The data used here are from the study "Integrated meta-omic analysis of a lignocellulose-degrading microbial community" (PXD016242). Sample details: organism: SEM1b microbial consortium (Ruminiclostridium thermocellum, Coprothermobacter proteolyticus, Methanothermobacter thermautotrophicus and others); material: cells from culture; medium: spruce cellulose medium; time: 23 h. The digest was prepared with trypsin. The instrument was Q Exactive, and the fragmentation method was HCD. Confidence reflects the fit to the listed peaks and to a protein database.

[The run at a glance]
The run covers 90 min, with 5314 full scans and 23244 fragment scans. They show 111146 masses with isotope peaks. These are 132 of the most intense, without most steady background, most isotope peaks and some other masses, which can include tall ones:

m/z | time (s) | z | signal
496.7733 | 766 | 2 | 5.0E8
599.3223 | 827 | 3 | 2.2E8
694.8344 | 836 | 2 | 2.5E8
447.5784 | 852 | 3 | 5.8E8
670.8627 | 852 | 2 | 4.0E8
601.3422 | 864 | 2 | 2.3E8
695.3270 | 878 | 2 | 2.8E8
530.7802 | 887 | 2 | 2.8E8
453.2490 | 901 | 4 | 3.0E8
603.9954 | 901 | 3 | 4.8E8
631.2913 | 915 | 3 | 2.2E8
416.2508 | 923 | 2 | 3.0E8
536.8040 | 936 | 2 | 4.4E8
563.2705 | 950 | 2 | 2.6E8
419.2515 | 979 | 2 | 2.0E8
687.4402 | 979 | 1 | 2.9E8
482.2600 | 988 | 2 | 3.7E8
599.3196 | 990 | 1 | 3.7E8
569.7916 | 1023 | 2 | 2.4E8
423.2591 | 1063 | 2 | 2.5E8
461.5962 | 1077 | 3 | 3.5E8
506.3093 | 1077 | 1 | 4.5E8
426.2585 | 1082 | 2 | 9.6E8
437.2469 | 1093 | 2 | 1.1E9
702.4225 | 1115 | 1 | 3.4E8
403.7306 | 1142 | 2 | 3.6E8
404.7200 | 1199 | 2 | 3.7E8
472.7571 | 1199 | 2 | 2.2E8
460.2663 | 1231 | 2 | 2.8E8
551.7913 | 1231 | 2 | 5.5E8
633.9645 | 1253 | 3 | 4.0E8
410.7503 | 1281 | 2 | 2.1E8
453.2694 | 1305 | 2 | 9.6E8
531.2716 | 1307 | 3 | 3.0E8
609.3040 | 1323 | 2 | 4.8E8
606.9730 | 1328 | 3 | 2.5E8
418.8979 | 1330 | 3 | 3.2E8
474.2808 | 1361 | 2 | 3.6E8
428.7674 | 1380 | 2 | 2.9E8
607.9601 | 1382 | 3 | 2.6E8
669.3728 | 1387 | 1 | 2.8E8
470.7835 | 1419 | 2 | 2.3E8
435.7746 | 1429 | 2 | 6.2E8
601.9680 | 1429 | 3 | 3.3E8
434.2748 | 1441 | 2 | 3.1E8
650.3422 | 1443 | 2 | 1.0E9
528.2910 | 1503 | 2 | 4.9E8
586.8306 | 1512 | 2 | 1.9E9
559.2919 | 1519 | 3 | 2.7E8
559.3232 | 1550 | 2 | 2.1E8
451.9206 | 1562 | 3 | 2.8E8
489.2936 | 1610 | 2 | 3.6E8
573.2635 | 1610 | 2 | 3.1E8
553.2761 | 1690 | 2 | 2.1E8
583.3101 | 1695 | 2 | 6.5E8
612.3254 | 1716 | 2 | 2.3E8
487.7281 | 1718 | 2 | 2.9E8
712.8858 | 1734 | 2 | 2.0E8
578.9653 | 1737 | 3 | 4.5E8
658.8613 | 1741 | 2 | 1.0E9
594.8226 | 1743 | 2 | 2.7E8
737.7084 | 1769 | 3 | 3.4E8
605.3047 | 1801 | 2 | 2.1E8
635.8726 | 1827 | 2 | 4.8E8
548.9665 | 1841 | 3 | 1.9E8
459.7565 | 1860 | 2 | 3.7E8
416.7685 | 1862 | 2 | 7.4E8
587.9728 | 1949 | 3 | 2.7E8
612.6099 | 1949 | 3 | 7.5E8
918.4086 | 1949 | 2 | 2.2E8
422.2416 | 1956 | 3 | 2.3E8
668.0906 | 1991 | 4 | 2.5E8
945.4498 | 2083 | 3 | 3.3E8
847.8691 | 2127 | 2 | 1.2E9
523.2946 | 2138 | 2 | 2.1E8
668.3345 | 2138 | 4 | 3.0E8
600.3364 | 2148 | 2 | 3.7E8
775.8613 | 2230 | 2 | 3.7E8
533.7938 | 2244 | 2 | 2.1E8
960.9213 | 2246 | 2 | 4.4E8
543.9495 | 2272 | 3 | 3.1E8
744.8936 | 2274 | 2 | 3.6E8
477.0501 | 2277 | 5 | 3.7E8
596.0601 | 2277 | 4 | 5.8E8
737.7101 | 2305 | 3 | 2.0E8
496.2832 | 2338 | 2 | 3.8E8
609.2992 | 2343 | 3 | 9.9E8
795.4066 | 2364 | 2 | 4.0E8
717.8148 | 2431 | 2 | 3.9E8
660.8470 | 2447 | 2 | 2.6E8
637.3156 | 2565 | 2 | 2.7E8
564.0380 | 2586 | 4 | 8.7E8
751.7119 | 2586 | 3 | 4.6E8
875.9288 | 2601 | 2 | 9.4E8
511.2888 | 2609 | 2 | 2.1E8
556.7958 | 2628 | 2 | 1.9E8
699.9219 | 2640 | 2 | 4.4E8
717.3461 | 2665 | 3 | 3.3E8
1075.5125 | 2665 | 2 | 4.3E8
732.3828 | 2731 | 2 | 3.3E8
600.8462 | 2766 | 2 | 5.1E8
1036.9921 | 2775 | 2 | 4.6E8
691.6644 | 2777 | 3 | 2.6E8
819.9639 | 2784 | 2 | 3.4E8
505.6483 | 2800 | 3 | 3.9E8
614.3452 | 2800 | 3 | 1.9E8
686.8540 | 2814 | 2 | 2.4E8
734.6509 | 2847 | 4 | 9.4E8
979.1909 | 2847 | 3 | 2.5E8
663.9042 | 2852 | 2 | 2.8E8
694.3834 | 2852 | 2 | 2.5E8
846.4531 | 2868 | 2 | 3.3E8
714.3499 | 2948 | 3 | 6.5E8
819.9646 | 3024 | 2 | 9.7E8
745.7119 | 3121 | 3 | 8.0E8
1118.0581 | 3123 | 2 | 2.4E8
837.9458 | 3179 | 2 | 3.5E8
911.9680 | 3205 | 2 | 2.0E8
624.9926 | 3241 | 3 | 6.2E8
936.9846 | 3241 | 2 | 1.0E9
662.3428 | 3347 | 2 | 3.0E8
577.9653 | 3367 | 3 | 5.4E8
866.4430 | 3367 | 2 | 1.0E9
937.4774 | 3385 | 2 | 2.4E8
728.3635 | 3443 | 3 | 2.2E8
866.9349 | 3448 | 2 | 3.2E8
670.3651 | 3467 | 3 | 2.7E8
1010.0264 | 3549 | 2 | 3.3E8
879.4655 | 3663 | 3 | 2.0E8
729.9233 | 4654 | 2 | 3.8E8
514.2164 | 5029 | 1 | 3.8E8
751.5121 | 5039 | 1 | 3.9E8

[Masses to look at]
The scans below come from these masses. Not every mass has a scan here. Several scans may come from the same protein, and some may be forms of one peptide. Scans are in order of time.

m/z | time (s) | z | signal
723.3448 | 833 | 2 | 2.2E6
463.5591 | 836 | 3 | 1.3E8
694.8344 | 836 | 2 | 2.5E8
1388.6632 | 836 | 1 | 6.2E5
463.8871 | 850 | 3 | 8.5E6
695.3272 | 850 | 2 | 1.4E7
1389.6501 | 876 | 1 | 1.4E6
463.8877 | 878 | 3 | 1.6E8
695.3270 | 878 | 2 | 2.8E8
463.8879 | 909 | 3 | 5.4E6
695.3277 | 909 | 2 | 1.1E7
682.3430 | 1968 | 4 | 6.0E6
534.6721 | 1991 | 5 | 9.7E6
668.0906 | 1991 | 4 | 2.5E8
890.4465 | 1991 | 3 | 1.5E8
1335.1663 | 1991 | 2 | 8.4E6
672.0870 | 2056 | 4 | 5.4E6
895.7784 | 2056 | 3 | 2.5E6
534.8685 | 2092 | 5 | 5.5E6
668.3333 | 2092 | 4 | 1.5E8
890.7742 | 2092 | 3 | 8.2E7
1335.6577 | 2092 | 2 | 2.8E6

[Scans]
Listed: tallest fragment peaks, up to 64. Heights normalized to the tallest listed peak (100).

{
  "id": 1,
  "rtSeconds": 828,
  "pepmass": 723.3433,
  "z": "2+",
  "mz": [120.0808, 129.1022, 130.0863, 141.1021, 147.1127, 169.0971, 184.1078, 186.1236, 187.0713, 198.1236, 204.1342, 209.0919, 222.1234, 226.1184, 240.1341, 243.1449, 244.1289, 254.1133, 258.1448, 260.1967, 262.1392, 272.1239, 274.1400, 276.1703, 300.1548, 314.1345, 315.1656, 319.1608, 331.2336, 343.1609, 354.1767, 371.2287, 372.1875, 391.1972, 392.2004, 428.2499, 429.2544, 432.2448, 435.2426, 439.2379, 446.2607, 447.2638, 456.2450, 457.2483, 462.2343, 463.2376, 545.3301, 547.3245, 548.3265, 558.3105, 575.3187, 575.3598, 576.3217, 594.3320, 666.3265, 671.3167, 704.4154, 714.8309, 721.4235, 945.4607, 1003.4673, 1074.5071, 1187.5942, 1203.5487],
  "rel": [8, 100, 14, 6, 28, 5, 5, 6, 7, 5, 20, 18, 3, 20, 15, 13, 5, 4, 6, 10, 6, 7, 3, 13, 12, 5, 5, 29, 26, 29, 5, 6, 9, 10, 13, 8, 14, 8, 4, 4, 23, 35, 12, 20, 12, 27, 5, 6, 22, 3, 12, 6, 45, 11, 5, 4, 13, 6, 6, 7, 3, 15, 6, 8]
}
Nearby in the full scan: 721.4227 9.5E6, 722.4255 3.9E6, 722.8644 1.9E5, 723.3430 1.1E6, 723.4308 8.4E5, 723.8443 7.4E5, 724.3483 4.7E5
Proposed peptide: NKEENGNDLID[Carbamidomethyl]K [0.35]
Protein: Extracellular solute-binding protein family 1 (Cthe_1020, A3DE73, Acetivibrio thermocellus), if the peptide is right
Fragment annotation: 129.1022 y(1)-H2O | 319.1608 y(2) | 343.1609 int. NDL | 147.1127 y(1) | 226.1184 b(2)-NH3 | 1074.5071 y(9) | 130.0863 y(1)-NH3 | 243.1449 b(2) | 456.2450 int. NDLI | 372.1875 b(3) | 432.2448 y(3) | 1203.5487 y(10) | 945.4607 y(8) | 714.8309 p-NH3++ | 545.3301 y(4) | 666.3265 y(11)++ | 354.1767 b(3)-H2O

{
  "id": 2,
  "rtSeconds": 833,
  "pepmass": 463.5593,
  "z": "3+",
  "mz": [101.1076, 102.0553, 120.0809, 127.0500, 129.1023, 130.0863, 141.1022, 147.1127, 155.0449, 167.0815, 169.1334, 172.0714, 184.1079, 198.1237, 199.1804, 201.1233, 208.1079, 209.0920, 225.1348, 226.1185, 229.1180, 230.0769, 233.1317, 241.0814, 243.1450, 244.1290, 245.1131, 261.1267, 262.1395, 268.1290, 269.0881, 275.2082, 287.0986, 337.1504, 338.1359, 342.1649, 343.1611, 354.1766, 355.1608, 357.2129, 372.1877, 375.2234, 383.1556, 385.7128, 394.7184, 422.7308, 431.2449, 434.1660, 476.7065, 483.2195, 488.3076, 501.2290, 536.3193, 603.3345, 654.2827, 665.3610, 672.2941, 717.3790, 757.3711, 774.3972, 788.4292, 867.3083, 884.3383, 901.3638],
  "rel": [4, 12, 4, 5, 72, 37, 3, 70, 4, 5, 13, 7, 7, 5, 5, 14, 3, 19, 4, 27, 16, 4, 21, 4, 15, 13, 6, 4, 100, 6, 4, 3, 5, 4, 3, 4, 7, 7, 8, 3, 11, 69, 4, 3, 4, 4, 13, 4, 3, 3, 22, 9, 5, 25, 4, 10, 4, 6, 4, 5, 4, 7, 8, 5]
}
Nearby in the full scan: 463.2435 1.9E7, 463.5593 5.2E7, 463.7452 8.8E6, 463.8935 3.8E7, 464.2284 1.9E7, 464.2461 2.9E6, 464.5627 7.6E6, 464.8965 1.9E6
Proposed peptide: NKEENGNDLIDK [0.99]
Protein: Extracellular solute-binding protein family 1 (Cthe_1020, A3DE73, Acetivibrio thermocellus)
Fragment annotation: 262.1395 y(2) | 129.1023 y(1)-H2O | 147.1127 y(1) | 375.2234 y(3) | 130.0863 y(1)-NH3 | 226.1185 b(2)-NH3 | 603.3345 y(5) | 488.3076 y(4) | 229.1180 int. DL | 243.1450 b(2) | 201.1233 int. DL-CO | 244.1290 y(2)-H2O | 102.0553 immonium E | 372.1877 b(3) | 501.2290 b(4) | 355.1608 b(3)-NH3 | 884.3383 b(8)-NH3 | 172.0714 int. NG | 343.1611 int. NDL | 354.1766 b(3)-H2O | 245.1131 y(2)-NH3 | 717.3790 y(6) | 287.0986 int. GND | 774.3972 y(7) | 901.3638 b(8) | 757.3711 y(7)-NH3 | 230.0769 int. ND | 101.1076 immonium K | 672.2941 b(6) | 225.1348 b(2)-H2O | 654.2827 b(6)-H2O | 483.2195 b(4)-H2O | 357.2129 y(3)-H2O

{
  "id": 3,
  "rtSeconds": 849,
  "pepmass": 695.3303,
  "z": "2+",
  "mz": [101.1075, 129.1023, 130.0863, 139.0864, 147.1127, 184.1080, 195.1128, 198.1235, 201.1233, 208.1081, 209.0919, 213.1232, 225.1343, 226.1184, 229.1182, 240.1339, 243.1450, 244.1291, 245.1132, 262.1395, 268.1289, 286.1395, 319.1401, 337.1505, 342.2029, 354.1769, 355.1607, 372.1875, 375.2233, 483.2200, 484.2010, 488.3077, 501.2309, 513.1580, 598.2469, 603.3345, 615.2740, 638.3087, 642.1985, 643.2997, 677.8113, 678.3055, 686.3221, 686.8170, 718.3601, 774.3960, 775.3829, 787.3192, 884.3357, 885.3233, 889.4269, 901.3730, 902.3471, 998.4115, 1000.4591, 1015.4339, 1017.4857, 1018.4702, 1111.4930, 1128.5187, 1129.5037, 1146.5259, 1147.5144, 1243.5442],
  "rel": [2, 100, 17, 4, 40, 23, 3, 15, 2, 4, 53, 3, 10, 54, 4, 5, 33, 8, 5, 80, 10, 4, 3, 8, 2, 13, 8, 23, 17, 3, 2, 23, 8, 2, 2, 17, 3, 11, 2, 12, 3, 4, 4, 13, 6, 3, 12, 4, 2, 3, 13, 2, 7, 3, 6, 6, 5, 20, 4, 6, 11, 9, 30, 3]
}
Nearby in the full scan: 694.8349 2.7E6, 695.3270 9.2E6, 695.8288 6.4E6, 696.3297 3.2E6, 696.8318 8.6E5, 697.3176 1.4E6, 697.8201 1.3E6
Against scan 2, the neutral mass is about 0.99 Da heavier. Recurring here: that scan's b(2), b(3), b(4), y(1), y(2), y(3), y(4) and y(5). Shifted by that mass: scan 2's b(8) to 902.3471, y(6) to 718.3601, y(7) to 775.3829.
Proposed peptide: NKEENGN[Deamidated]DLIDK [0.99]
Protein: Extracellular solute-binding protein family 1 (Cthe_1020, A3DE73, Acetivibrio thermocellus)
Fragment annotation: 129.1023 y(1)-H2O | 262.1395 y(2) | 226.1184 b(2)-NH3 | 147.1127 y(1) | 243.1450 b(2) | 1147.5144 y(10) | 372.1875 b(3) | 488.3077 y(4) | 1018.4702 y(9) | 130.0863 y(1)-NH3 | 603.3345 y(5) | 375.2233 y(3) | 686.8170 p-NH3++ | 889.4269 y(8) | 354.1769 b(3)-H2O | 775.3829 y(7) | 638.3087 y(11)++ | 1129.5037 y(10)-H2O | 225.1343 b(2)-H2O | 355.1607 b(3)-NH3 | 501.2309 b(4) | 244.1291 y(2)-H2O | 902.3471 b(8) | 1000.4591 y(9)-H2O | 1015.4339 b(9) | 1128.5187 b(10) | 718.3601 y(6) | 245.1132 y(2)-NH3 | 229.1182 int. DL | 787.3192 b(7) | 686.3221 p-H2O++ | 1111.4930 b(10)-NH3 | 1243.5442 b(11) | 615.2740 b(5) | 885.3233 b(8)-NH3 | 483.2200 b(4)-H2O | 998.4115 b(9)-NH3 | 484.2010 b(4)-NH3 | 101.1075 immonium K | 598.2469 b(5)-NH3 | 342.2029 int. DLI | 201.1233 int. DL-CO | 884.3357 b(8)-H2O

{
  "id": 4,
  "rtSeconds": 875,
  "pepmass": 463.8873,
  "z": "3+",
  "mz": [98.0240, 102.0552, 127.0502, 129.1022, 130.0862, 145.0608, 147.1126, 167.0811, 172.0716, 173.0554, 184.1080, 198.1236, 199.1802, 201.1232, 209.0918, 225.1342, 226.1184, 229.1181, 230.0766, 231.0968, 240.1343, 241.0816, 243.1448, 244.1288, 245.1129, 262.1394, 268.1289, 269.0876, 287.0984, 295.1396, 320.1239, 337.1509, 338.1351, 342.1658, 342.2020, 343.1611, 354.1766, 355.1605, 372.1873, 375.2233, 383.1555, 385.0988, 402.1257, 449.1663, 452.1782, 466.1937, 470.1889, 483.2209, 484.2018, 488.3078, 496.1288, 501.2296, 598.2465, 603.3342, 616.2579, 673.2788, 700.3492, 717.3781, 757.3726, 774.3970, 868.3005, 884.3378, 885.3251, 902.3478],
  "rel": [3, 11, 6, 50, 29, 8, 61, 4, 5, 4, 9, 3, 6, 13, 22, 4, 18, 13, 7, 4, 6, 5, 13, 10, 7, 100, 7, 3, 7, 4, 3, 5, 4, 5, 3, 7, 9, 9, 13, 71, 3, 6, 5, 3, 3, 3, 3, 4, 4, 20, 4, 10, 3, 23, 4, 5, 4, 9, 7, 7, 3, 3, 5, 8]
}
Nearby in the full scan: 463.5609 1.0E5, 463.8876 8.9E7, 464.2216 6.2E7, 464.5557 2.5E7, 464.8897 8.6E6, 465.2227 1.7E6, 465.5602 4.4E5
Same neutral mass as scan 3, in a different charge state and at about the same time. A modification may sit on another residue here, which would move the fragments between the two sites. Shared peaks include scan 3's b(3), b(4), b(8), y(1), y(2), y(3), y(4) and y(5).
Proposed peptide: NKEEN[Deamidated]GNDLIDK [0.99]
Protein: Extracellular solute-binding protein family 1 (Cthe_1020, A3DE73, Acetivibrio thermocellus)
Fragment annotation: 262.1394 y(2) | 375.2233 y(3) | 147.1126 y(1) | 129.1022 y(1)-H2O | 130.0862 y(1)-NH3 | 603.3342 y(5) | 488.3078 y(4) | 226.1184 b(2)-NH3 | 229.1181 int. DL | 201.1232 int. DL-CO | 243.1448 b(2) | 372.1873 b(3) | 102.0552 immonium E | 244.1288 y(2)-H2O | 501.2296 b(4) | 355.1605 b(3)-NH3 | 717.3781 y(6) | 354.1766 b(3)-H2O | 145.0608 int. N[Deamidated]G-CO | 902.3478 b(8) | 245.1129 y(2)-NH3 | 287.0984 int. N[Deamidated]GN | 774.3970 y(7) | 757.3726 y(7)-NH3 | 343.1611 int. NDL | 230.0766 int. ND | 402.1257 int. N[Deamidated]GND | 885.3251 b(8)-NH3 | 673.2788 b(6) | 172.0716 int. GN | 484.2018 b(4)-NH3 | 173.0554 int. N[Deamidated]G | 700.3492 y(6)-NH3 | 483.2209 b(4)-H2O | 616.2579 b(5) | 225.1342 b(2)-H2O | 884.3378 b(8)-H2O | 342.2020 int. DLI | 598.2465 b(5)-H2O

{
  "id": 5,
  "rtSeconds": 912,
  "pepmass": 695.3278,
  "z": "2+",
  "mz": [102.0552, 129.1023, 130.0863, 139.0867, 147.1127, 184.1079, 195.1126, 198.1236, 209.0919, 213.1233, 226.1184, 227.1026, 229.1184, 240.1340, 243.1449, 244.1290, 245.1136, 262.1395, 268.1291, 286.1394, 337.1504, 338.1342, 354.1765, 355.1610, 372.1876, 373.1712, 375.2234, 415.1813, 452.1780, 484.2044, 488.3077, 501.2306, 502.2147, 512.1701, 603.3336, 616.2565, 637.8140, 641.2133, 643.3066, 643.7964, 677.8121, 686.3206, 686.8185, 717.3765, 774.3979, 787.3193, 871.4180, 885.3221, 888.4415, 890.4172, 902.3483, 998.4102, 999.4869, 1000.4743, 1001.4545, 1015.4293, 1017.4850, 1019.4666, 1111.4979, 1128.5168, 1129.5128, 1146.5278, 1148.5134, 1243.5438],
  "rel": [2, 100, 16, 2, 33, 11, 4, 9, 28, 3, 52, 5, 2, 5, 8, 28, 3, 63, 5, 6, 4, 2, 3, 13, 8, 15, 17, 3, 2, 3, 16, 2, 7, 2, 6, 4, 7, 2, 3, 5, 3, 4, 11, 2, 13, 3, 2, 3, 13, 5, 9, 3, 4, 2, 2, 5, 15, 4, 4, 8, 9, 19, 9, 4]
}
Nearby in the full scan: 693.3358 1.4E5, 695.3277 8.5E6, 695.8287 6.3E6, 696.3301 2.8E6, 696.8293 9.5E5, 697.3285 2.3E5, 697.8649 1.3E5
The same neutral mass as scan 4, in a different charge state. A modification may sit on another residue here, which would move the fragments between the two sites. Recurring here: that scan's b(8), y(1), y(2), y(3), y(4), y(5), y(6) and y(7).
Proposed peptide: N[Deamidated]KEENGNDLIDK [0.99]
Protein: Extracellular solute-binding protein family 1 (Cthe_1020, A3DE73, Acetivibrio thermocellus)
Fragment annotation: 129.1023 y(1)-H2O | 262.1395 y(2) | 226.1184 b(2)-H2O | 147.1127 y(1) | 244.1290 b(2) | 1146.5278 y(10) | 375.2234 y(3) | 130.0863 y(1)-NH3 | 488.3077 y(4) | 1017.4850 y(9) | 373.1712 b(3) | 888.4415 y(8) | 774.3979 y(7) | 355.1610 b(3)-H2O | 686.8185 p-NH3++ | 902.3483 b(8) | 1129.5128 b(10) isotope | 1128.5168 b(10) | 637.8140 y(11)++ | 502.2147 b(4) | 603.3336 y(5) | 227.1026 b(2)-NH3 | 1015.4293 b(9) | 686.3206 p-H2O++ | 1111.4979 b(10)-NH3 | 616.2565 b(5) | 1243.5438 b(11) | 885.3221 b(8)-NH3 | 245.1136 y(2)-NH3 | 998.4102 b(9)-NH3 | 484.2044 b(4)-H2O | 787.3193 b(7) | 501.2306 int. KEEN | 229.1184 int. DL | 871.4180 y(8)-NH3 | 717.3765 y(6) | 102.0552 immonium E

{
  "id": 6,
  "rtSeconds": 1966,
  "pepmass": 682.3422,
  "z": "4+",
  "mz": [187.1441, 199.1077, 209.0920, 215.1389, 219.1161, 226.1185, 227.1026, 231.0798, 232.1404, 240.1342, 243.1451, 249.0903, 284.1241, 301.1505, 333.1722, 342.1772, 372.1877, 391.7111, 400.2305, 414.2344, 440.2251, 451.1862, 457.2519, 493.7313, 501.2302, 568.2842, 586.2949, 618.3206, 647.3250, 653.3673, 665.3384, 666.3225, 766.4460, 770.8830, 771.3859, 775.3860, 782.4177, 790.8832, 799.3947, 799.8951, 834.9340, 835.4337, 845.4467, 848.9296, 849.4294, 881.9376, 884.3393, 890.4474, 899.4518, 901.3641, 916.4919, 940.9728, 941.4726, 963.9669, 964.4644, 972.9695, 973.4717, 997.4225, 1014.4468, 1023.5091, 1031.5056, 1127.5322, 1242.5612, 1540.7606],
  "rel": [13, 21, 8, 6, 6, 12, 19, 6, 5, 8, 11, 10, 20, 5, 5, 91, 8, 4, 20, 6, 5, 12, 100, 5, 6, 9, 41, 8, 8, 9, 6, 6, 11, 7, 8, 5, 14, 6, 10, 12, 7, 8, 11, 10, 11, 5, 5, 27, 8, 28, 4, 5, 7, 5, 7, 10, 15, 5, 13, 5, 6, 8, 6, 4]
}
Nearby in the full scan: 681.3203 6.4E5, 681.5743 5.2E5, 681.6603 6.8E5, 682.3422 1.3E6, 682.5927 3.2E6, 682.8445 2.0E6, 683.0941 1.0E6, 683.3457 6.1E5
Against scan 2, the neutral mass is about 1337.68 Da heavier. The peaks in common include that scan's b(2), b(3), b(4) and b(8).
Proposed peptide: NKEENGNDLIDK[Carbamidomethyl]IGVTM[Oxidation]VPEGPAGR [0.70]
Protein: Extracellular solute-binding protein family 1 (Cthe_1020, A3DE73, Acetivibrio thermocellus), if the peptide is right
Fragment annotation: 457.2519 y(5) | 342.1772 y(7)++ | 586.2949 y(6) | 901.3641 b(8) | 890.4474 b(16)-H2O++ | 199.1077 int. PE-CO | 284.1241 int. PEG | 400.2305 y(4) | 227.1026 int. PE | 973.4717 b(17)++ isotope | 782.4177 y(8) | 1014.4468 b(9) | 451.1862 b(8)++ | 799.8951 b(14)++ isotope | 226.1185 b(2)-NH3 | 243.1451 b(2) | 849.4294 b(15)++ isotope | 799.3947 b(14)++ | 972.9695 b(17)++ | 249.0903 int. TM[Oxidation] | 848.9296 b(15)++ | 568.2842 y(6)-H2O | 899.4518 b(16)++ | 771.3859 b(13)++ isotope | 372.1877 b(3) | 209.0920 int. PE-H2O | 1127.5322 b(10) | 964.4644 b(17)-NH3++ | 770.8830 b(13)++ | 501.2302 b(4) | 1242.5612 b(11) | 231.0798 int. TM[Oxidation]-H2O | 790.8832 b(14)-NH3++ | 665.3384 y(7)-H2O | 414.2344 int. IDK[Carbamidomethyl] | 666.3225 y(7)-NH3 | 440.2251 y(5)-NH3 | 963.9669 b(17)-H2O++ | 232.1404 y(2) | 884.3393 b(8)-NH3 | 301.1505 int. DK[Carbamidomethyl] | 333.1722 y(7)-H2O++ | 997.4225 b(9)-NH3 | 391.7111 y(8)++ | 1540.7606 b(13)

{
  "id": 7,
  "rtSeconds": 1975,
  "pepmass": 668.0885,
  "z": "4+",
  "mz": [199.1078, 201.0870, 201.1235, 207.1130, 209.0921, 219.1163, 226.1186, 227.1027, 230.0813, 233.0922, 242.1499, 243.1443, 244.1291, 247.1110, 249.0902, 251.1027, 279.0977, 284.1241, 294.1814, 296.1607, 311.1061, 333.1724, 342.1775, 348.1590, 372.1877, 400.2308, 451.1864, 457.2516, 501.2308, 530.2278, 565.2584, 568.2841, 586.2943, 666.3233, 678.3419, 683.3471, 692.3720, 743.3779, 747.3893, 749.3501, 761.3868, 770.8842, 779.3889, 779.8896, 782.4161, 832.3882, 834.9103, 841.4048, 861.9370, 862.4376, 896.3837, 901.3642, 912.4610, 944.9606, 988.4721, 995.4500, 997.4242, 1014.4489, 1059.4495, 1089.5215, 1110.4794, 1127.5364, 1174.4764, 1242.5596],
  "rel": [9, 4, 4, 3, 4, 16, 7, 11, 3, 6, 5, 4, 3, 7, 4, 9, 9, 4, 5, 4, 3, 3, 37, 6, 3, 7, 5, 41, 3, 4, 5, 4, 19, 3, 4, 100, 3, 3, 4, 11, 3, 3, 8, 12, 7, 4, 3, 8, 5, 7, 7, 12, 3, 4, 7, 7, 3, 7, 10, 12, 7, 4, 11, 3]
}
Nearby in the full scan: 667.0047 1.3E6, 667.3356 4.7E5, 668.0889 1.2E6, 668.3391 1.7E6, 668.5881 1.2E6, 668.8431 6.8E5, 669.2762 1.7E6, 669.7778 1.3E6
Relative to scan 2, the neutral mass is about 1280.67 Da heavier. Recurring here: that scan's b(2), b(3), b(4) and b(8).
Proposed peptide: NKEENGNDLIDKIGVTM[Oxidation]VPEGPAGR [0.99]
Protein: Extracellular solute-binding protein family 1 (Cthe_1020, A3DE73, Acetivibrio thermocellus)
Fragment annotation: 683.3471 y(7) | 457.2516 y(5) | 342.1775 y(7)++ | 586.2943 y(6) | 219.1163 int. M[Oxidation]V-CO | 901.3642 b(8) | 227.1027 int. PE | 199.1078 int. PE-CO | 247.1110 int. M[Oxidation]V | 400.2308 y(4) | 1014.4489 b(9) | 226.1186 b(2)-NH3 | 862.4376 b(16)-H2O++ isotope | 782.4161 y(8) | 348.1590 int. VTM[Oxidation] | 861.9370 b(16)-H2O++ | 451.1864 b(8)++ | 201.1235 int. VT | 243.1443 b(2) | 1127.5364 b(10) | 249.0902 int. TM[Oxidation] | 209.0921 int. PE-H2O | 568.2841 y(6)-H2O | 284.1241 int. PEG | 666.3233 y(7)-NH3 | 501.2308 b(4) | 333.1724 y(7)-H2O++ | 244.1291 int. DK | 1242.5596 b(11) | 372.1877 b(3) | 997.4242 b(9)-NH3 | 770.8842 b(14)++

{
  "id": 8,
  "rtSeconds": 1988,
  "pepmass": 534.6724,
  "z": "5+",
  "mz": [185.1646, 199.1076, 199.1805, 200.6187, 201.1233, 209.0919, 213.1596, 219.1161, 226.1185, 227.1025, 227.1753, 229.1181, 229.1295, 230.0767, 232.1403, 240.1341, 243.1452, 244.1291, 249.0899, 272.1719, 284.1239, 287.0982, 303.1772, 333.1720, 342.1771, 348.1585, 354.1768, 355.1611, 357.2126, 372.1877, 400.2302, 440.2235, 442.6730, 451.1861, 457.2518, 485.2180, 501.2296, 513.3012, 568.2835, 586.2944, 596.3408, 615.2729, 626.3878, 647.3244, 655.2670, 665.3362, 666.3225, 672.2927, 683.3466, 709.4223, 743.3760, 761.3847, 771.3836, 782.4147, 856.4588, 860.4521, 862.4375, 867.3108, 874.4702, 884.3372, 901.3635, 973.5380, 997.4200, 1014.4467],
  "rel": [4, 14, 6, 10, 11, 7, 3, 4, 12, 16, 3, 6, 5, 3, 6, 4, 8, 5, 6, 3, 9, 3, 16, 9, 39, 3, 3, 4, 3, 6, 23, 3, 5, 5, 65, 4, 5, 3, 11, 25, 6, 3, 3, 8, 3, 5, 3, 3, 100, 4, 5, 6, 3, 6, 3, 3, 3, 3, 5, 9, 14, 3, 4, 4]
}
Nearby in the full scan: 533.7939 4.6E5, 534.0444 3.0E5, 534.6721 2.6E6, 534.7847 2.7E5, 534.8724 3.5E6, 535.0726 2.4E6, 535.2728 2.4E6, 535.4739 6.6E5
The same neutral mass as scan 7, at another charge and at about the same time. The peaks in common include scan 7's b(8)++, b(9), y(4), y(5), y(6), y(7), y(7)++ and y(8).
Proposed peptide: NKEENGNDLIDKIGVTM[Oxidation]VPEGPAGR [0.99]
Protein: Extracellular solute-binding protein family 1 (Cthe_1020, A3DE73, Acetivibrio thermocellus)
Fragment annotation: 683.3466 y(7) | 457.2518 y(5) | 342.1771 y(7)++ | 586.2944 y(6) | 400.2302 y(4) | 227.1025 int. PE | 303.1772 y(3) | 199.1076 int. PE-CO | 901.3635 b(8) | 226.1185 b(2)-NH3 | 568.2835 y(6)-H2O | 201.1233 int. VT | 200.6187 y(4)++ | 333.1720 y(7)-H2O++ | 284.1239 int. PEG | 884.3372 b(8)-NH3 | 243.1452 b(2) | 209.0919 int. PE-H2O | 372.1877 b(3) | 229.1181 int. DL | 199.1805 int. LI-CO | 232.1403 y(2) | 782.4147 y(8) | 249.0899 int. TM[Oxidation] | 501.2296 b(4) | 451.1861 b(8)++ | 244.1291 int. DK | 229.1295 y(5)++ | 665.3362 y(7)-H2O | 442.6730 b(8)-NH3++ | 1014.4467 b(9) | 997.4200 b(9)-NH3 | 355.1611 b(3)-NH3 | 672.2927 b(6) | 666.3225 y(7)-NH3 | 615.2729 b(5) | 287.0982 int. GND | 440.2235 y(5)-NH3 | 354.1768 b(3)-H2O | 230.0767 int. ND | 655.2670 b(6)-NH3 | 348.1585 int. VTM[Oxidation] | 357.2126 int. IDK | 227.1753 int. LI

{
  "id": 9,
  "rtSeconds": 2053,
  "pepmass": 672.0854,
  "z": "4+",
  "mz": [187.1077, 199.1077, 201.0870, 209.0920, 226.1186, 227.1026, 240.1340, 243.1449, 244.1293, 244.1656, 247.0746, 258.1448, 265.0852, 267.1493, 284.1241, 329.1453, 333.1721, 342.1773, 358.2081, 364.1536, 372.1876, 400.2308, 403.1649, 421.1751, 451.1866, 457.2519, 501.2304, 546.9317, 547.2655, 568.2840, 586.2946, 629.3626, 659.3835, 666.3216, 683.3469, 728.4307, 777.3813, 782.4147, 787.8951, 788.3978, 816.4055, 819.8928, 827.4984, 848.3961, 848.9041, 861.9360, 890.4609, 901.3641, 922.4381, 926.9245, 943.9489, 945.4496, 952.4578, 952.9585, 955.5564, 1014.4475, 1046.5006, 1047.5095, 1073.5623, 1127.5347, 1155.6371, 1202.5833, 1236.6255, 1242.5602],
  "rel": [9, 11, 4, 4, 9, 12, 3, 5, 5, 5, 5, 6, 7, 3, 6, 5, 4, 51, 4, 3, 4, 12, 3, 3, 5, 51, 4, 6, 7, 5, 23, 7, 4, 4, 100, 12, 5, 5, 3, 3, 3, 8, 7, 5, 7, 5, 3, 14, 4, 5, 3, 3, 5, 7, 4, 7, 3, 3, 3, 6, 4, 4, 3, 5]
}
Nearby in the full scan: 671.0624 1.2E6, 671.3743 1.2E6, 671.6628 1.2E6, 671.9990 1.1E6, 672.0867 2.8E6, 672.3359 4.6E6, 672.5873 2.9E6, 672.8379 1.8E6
Compared with scan 8, the neutral mass is about 15.99 Da heavier. The peaks in common include scan 8's b(8)++, b(9), y(4), y(5), y(6), y(7), y(7)++ and y(8).
Proposed peptide: NKEENGNDLIDKIGVTM[Dioxidation]VPEGPAGR [0.90]
Protein: Extracellular solute-binding protein family 1 (Cthe_1020, A3DE73, Acetivibrio thermocellus)
Fragment annotation: 683.3469 y(7) | 457.2519 y(5) | 342.1773 y(7)++ | 586.2946 y(6) | 901.3641 b(8) | 227.1026 int. PE | 400.2308 y(4) | 199.1077 int. PE-CO | 226.1186 b(2)-NH3 | 1014.4475 b(9) | 265.0852 int. TM[Dioxidation] | 952.9585 b(17)++ isotope | 1127.5347 b(10) | 258.1448 int. KE | 284.1241 int. PEG | 952.4578 b(17)++ | 1242.5602 b(11) | 782.4147 y(8) | 568.2840 y(6)-H2O | 244.1293 int. DK | 243.1449 b(2) | 861.9360 b(16)-H2O++ | 451.1866 b(8)++ | 247.0746 int. TM[Dioxidation]-H2O | 501.2304 b(4) | 372.1876 b(3) | 209.0920 int. PE-H2O | 666.3216 y(7)-NH3 | 333.1721 y(7)-H2O++ | 1202.5833 y(12) | 945.4496 y(9) | 421.1751 int. GVTM[Dioxidation] | 943.9489 b(17)-NH3++ | 1047.5095 y(10) isotope | 364.1536 int. VTM[Dioxidation] | 240.1340 int. KE-H2O | 1046.5006 y(10)

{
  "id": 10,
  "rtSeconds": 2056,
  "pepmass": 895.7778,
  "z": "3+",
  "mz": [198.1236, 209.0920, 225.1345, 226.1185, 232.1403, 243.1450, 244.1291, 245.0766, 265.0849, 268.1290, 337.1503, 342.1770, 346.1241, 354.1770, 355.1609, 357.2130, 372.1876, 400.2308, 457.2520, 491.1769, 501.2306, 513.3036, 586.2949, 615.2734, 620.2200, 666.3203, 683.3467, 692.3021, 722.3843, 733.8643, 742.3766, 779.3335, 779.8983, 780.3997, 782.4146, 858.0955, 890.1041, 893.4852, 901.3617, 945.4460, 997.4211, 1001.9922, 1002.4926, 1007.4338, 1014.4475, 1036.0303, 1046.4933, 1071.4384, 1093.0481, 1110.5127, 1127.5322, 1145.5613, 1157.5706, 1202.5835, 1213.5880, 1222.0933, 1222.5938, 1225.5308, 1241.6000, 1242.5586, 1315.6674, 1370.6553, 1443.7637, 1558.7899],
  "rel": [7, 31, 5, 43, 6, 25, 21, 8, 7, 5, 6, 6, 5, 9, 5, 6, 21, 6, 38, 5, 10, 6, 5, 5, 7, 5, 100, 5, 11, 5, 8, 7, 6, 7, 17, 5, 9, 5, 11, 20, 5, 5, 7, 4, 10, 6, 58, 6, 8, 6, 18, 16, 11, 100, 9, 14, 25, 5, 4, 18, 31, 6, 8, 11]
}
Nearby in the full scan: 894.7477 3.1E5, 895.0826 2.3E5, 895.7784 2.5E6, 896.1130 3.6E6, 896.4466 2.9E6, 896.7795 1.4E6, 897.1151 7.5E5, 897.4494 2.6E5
Same neutral mass as scan 9, at another charge and at about the same time. Shared peaks include scan 9's y(5), y(6), y(7), y(7)++, y(8), y(9), y(10) and y(12).
Proposed peptide: NKEENGNDLIDKIGVTM[Dioxidation]VPEGPAGR [0.90]
Protein: Extracellular solute-binding protein family 1 (Cthe_1020, A3DE73, Acetivibrio thermocellus)
Fragment annotation: 683.3467 y(7) | 1202.5835 y(12) | 1046.4933 y(10) | 226.1185 b(2)-NH3 | 457.2520 y(5) | 1315.6674 y(13) | 1222.5938 y(23)++ isotope | 243.1450 b(2) | 244.1291 int. DK | 372.1876 b(3) | 945.4460 y(9) | 1242.5586 b(11) | 1127.5322 b(10) | 782.4146 y(8) | 1145.5613 y(11) | 1222.0933 y(23)++ | 901.3617 b(8) | 722.3843 y(14)++ | 1558.7899 y(15) | 1157.5706 y(22)++ | 1014.4475 b(9) | 501.2306 b(4) | 890.1041 p-NH3+++ | 354.1770 b(3)-H2O | 1213.5880 y(23)-NH3++ | 1443.7637 y(14) | 742.3766 b(13)++ | 1093.0481 y(21)++ | 1002.4926 b(18)++ isotope | 265.0849 int. TM[Dioxidation] | 780.3997 y(15)++ isotope | 232.1403 y(2) | 1110.5127 b(10)-NH3 | 779.8983 y(15)++ | 400.2308 y(4) | 1370.6553 b(12) | 357.2130 int. IDK | 1036.0303 y(20)++ | 342.1770 y(7)++ | 733.8643 b(13)-NH3++ | 1001.9922 b(18)++ | 1225.5308 b(11)-NH3 | 666.3203 y(7)-NH3 | 225.1345 b(2)-H2O | 586.2949 y(6) | 355.1609 b(3)-NH3 | 615.2734 b(5) | 997.4211 b(9)-NH3

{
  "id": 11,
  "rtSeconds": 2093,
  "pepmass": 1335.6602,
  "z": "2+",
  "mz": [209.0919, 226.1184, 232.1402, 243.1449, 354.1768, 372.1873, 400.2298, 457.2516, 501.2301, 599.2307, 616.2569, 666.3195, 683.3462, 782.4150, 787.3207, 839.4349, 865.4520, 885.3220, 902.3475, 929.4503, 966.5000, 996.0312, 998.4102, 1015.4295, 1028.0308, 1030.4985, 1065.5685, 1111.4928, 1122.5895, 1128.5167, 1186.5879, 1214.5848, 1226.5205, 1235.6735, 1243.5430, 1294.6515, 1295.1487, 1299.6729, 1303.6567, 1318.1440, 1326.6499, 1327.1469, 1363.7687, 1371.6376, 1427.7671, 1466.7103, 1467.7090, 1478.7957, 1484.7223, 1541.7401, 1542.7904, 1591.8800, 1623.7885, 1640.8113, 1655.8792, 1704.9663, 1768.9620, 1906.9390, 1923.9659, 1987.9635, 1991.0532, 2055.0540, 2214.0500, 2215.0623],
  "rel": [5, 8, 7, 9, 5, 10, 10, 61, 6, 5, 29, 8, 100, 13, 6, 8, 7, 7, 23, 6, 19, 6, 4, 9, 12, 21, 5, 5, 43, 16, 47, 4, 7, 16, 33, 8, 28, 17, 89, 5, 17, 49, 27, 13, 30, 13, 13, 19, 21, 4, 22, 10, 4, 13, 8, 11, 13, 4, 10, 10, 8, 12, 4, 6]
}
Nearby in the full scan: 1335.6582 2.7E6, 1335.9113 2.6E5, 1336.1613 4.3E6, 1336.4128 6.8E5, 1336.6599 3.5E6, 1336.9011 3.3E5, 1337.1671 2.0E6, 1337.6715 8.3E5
Compared with scan 8, the neutral mass is about 0.98 Da heavier. Recurring here: that scan's b(2), b(3), b(4), y(2), y(4), y(5), y(7) and y(8). Shifted by that mass: that scan's b(5) to 616.2569, b(8) to 902.3475, b(9) to 1015.4295.
Proposed peptide: NKEEN[Deamidated]GNDLIDKIGVTM[Oxidation]VPEGPAGR [0.99]
Protein: Extracellular solute-binding protein family 1 (Cthe_1020, A3DE73, Acetivibrio thermocellus)
Fragment annotation: 683.3462 y(7) | 1303.6567 p-CH4SO++ | 457.2516 y(5) | 1327.1469 p-NH3++ | 1186.5879 y(12) | 1122.5895 y(12)-CH4SO | 1243.5430 b(11) | 1427.7671 y(14) | 616.2569 b(5) | 1363.7687 y(14)-CH4SO | 902.3475 b(8) | 1542.7904 y(15) | 1030.4985 y(10) | 1484.7223 b(13) | 966.5000 y(10)-CH4SO | 1478.7957 y(15)-CH4SO | 1326.6499 p-H2O++ | 1299.6729 y(13) | 1235.6735 y(13)-CH4SO | 1128.5167 b(10) | 1467.7090 b(13)-H2O isotope | 1640.8113 b(15) | 1768.9620 y(17) | 782.4150 y(8) | 1466.7103 b(13)-H2O | 1371.6376 b(12) | 2055.0540 y(20) | 1028.0308 y(20)++ | 1704.9663 y(17)-CH4SO | 1987.9635 b(18) | 372.1873 b(3) | 1923.9659 b(18)-CH4SO | 400.2298 y(4) | 1591.8800 y(16)-CH4SO | 1015.4295 b(9) | 243.1449 b(2) | 1991.0532 y(20)-CH4SO | 1655.8792 y(16) | 666.3195 y(7)-NH3 | 226.1184 b(2)-NH3 | 232.1402 y(2) | 865.4520 y(9)-CH4SO | 1226.5205 b(11)-NH3 | 885.3220 b(8)-NH3 | 2215.0623 b(20) isotope | 501.2301 b(4) | 787.3207 b(7) | 996.0312 y(20)-CH4SO++ | 929.4503 y(9) | 1065.5685 y(11)-CH4SO | 354.1768 b(3)-H2O | 1111.4928 b(10)-NH3 | 599.2307 b(5)-NH3 | 2214.0500 b(20) | 1623.7885 b(15)-NH3 | 1541.7401 b(14) | 998.4102 b(9)-NH3 | 1214.5848 y(23)++

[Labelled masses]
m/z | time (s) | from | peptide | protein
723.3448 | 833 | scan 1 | NKEENGNDLID[Carbamidomethyl]K (only a guess) | Extracellular solute-binding protein family 1 (A3DE73), if the peptide is right
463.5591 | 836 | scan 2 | NKEENGNDLIDK | Extracellular solute-binding protein family 1 (A3DE73)
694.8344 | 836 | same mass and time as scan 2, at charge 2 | NKEENGNDLIDK | Extracellular solute-binding protein family 1 (A3DE73)
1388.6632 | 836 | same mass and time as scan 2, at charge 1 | NKEENGNDLIDK | Extracellular solute-binding protein family 1 (A3DE73)
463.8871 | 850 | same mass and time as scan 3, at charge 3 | NKEENGN[Deamidated]DLIDK | Extracellular solute-binding protein family 1 (A3DE73)
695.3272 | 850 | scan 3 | NKEENGN[Deamidated]DLIDK | Extracellular solute-binding protein family 1 (A3DE73)
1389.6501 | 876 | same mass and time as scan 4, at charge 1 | NKEEN[Deamidated]GNDLIDK | Extracellular solute-binding protein family 1 (A3DE73)
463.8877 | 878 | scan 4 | NKEEN[Deamidated]GNDLIDK | Extracellular solute-binding protein family 1 (A3DE73)
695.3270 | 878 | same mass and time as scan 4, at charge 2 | NKEEN[Deamidated]GNDLIDK | Extracellular solute-binding protein family 1 (A3DE73)
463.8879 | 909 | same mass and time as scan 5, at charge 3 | N[Deamidated]KEENGNDLIDK | Extracellular solute-binding protein family 1 (A3DE73)
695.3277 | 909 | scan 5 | N[Deamidated]KEENGNDLIDK | Extracellular solute-binding protein family 1 (A3DE73)
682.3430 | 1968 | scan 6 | NKEENGNDLIDK[Carbamidomethyl]IGVTM[Oxidation]VPEGPAGR (uncertain) | Extracellular solute-binding protein family 1 (A3DE73), if the peptide is right
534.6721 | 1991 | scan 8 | NKEENGNDLIDKIGVTM[Oxidation]VPEGPAGR | Extracellular solute-binding protein family 1 (A3DE73)
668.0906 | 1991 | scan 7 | NKEENGNDLIDKIGVTM[Oxidation]VPEGPAGR | Extracellular solute-binding protein family 1 (A3DE73)
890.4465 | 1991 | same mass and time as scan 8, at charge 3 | NKEENGNDLIDKIGVTM[Oxidation]VPEGPAGR | Extracellular solute-binding protein family 1 (A3DE73)
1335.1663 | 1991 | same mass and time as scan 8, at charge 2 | NKEENGNDLIDKIGVTM[Oxidation]VPEGPAGR | Extracellular solute-binding protein family 1 (A3DE73)
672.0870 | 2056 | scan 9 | NKEENGNDLIDKIGVTM[Dioxidation]VPEGPAGR | Extracellular solute-binding protein family 1 (A3DE73)
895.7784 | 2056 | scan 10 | NKEENGNDLIDKIGVTM[Dioxidation]VPEGPAGR | Extracellular solute-binding protein family 1 (A3DE73)
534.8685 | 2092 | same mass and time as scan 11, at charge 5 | NKEEN[Deamidated]GNDLIDKIGVTM[Oxidation]VPEGPAGR | Extracellular solute-binding protein family 1 (A3DE73)
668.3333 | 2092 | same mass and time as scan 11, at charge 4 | NKEEN[Deamidated]GNDLIDKIGVTM[Oxidation]VPEGPAGR | Extracellular solute-binding protein family 1 (A3DE73)
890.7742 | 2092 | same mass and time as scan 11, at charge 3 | NKEEN[Deamidated]GNDLIDKIGVTM[Oxidation]VPEGPAGR | Extracellular solute-binding protein family 1 (A3DE73)
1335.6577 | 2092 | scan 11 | NKEEN[Deamidated]GNDLIDKIGVTM[Oxidation]VPEGPAGR | Extracellular solute-binding protein family 1 (A3DE73)

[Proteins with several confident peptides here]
- Scans 2, 3, 4, 5, 7, 8, 9, 10 and 11: 2 peptides of Extracellular solute-binding protein family 1 (Cthe_1020, A3DE73, Acetivibrio thermocellus). These scans cover residues 304-328 of its 459 residues. Scans 1 and 6 may belong here too.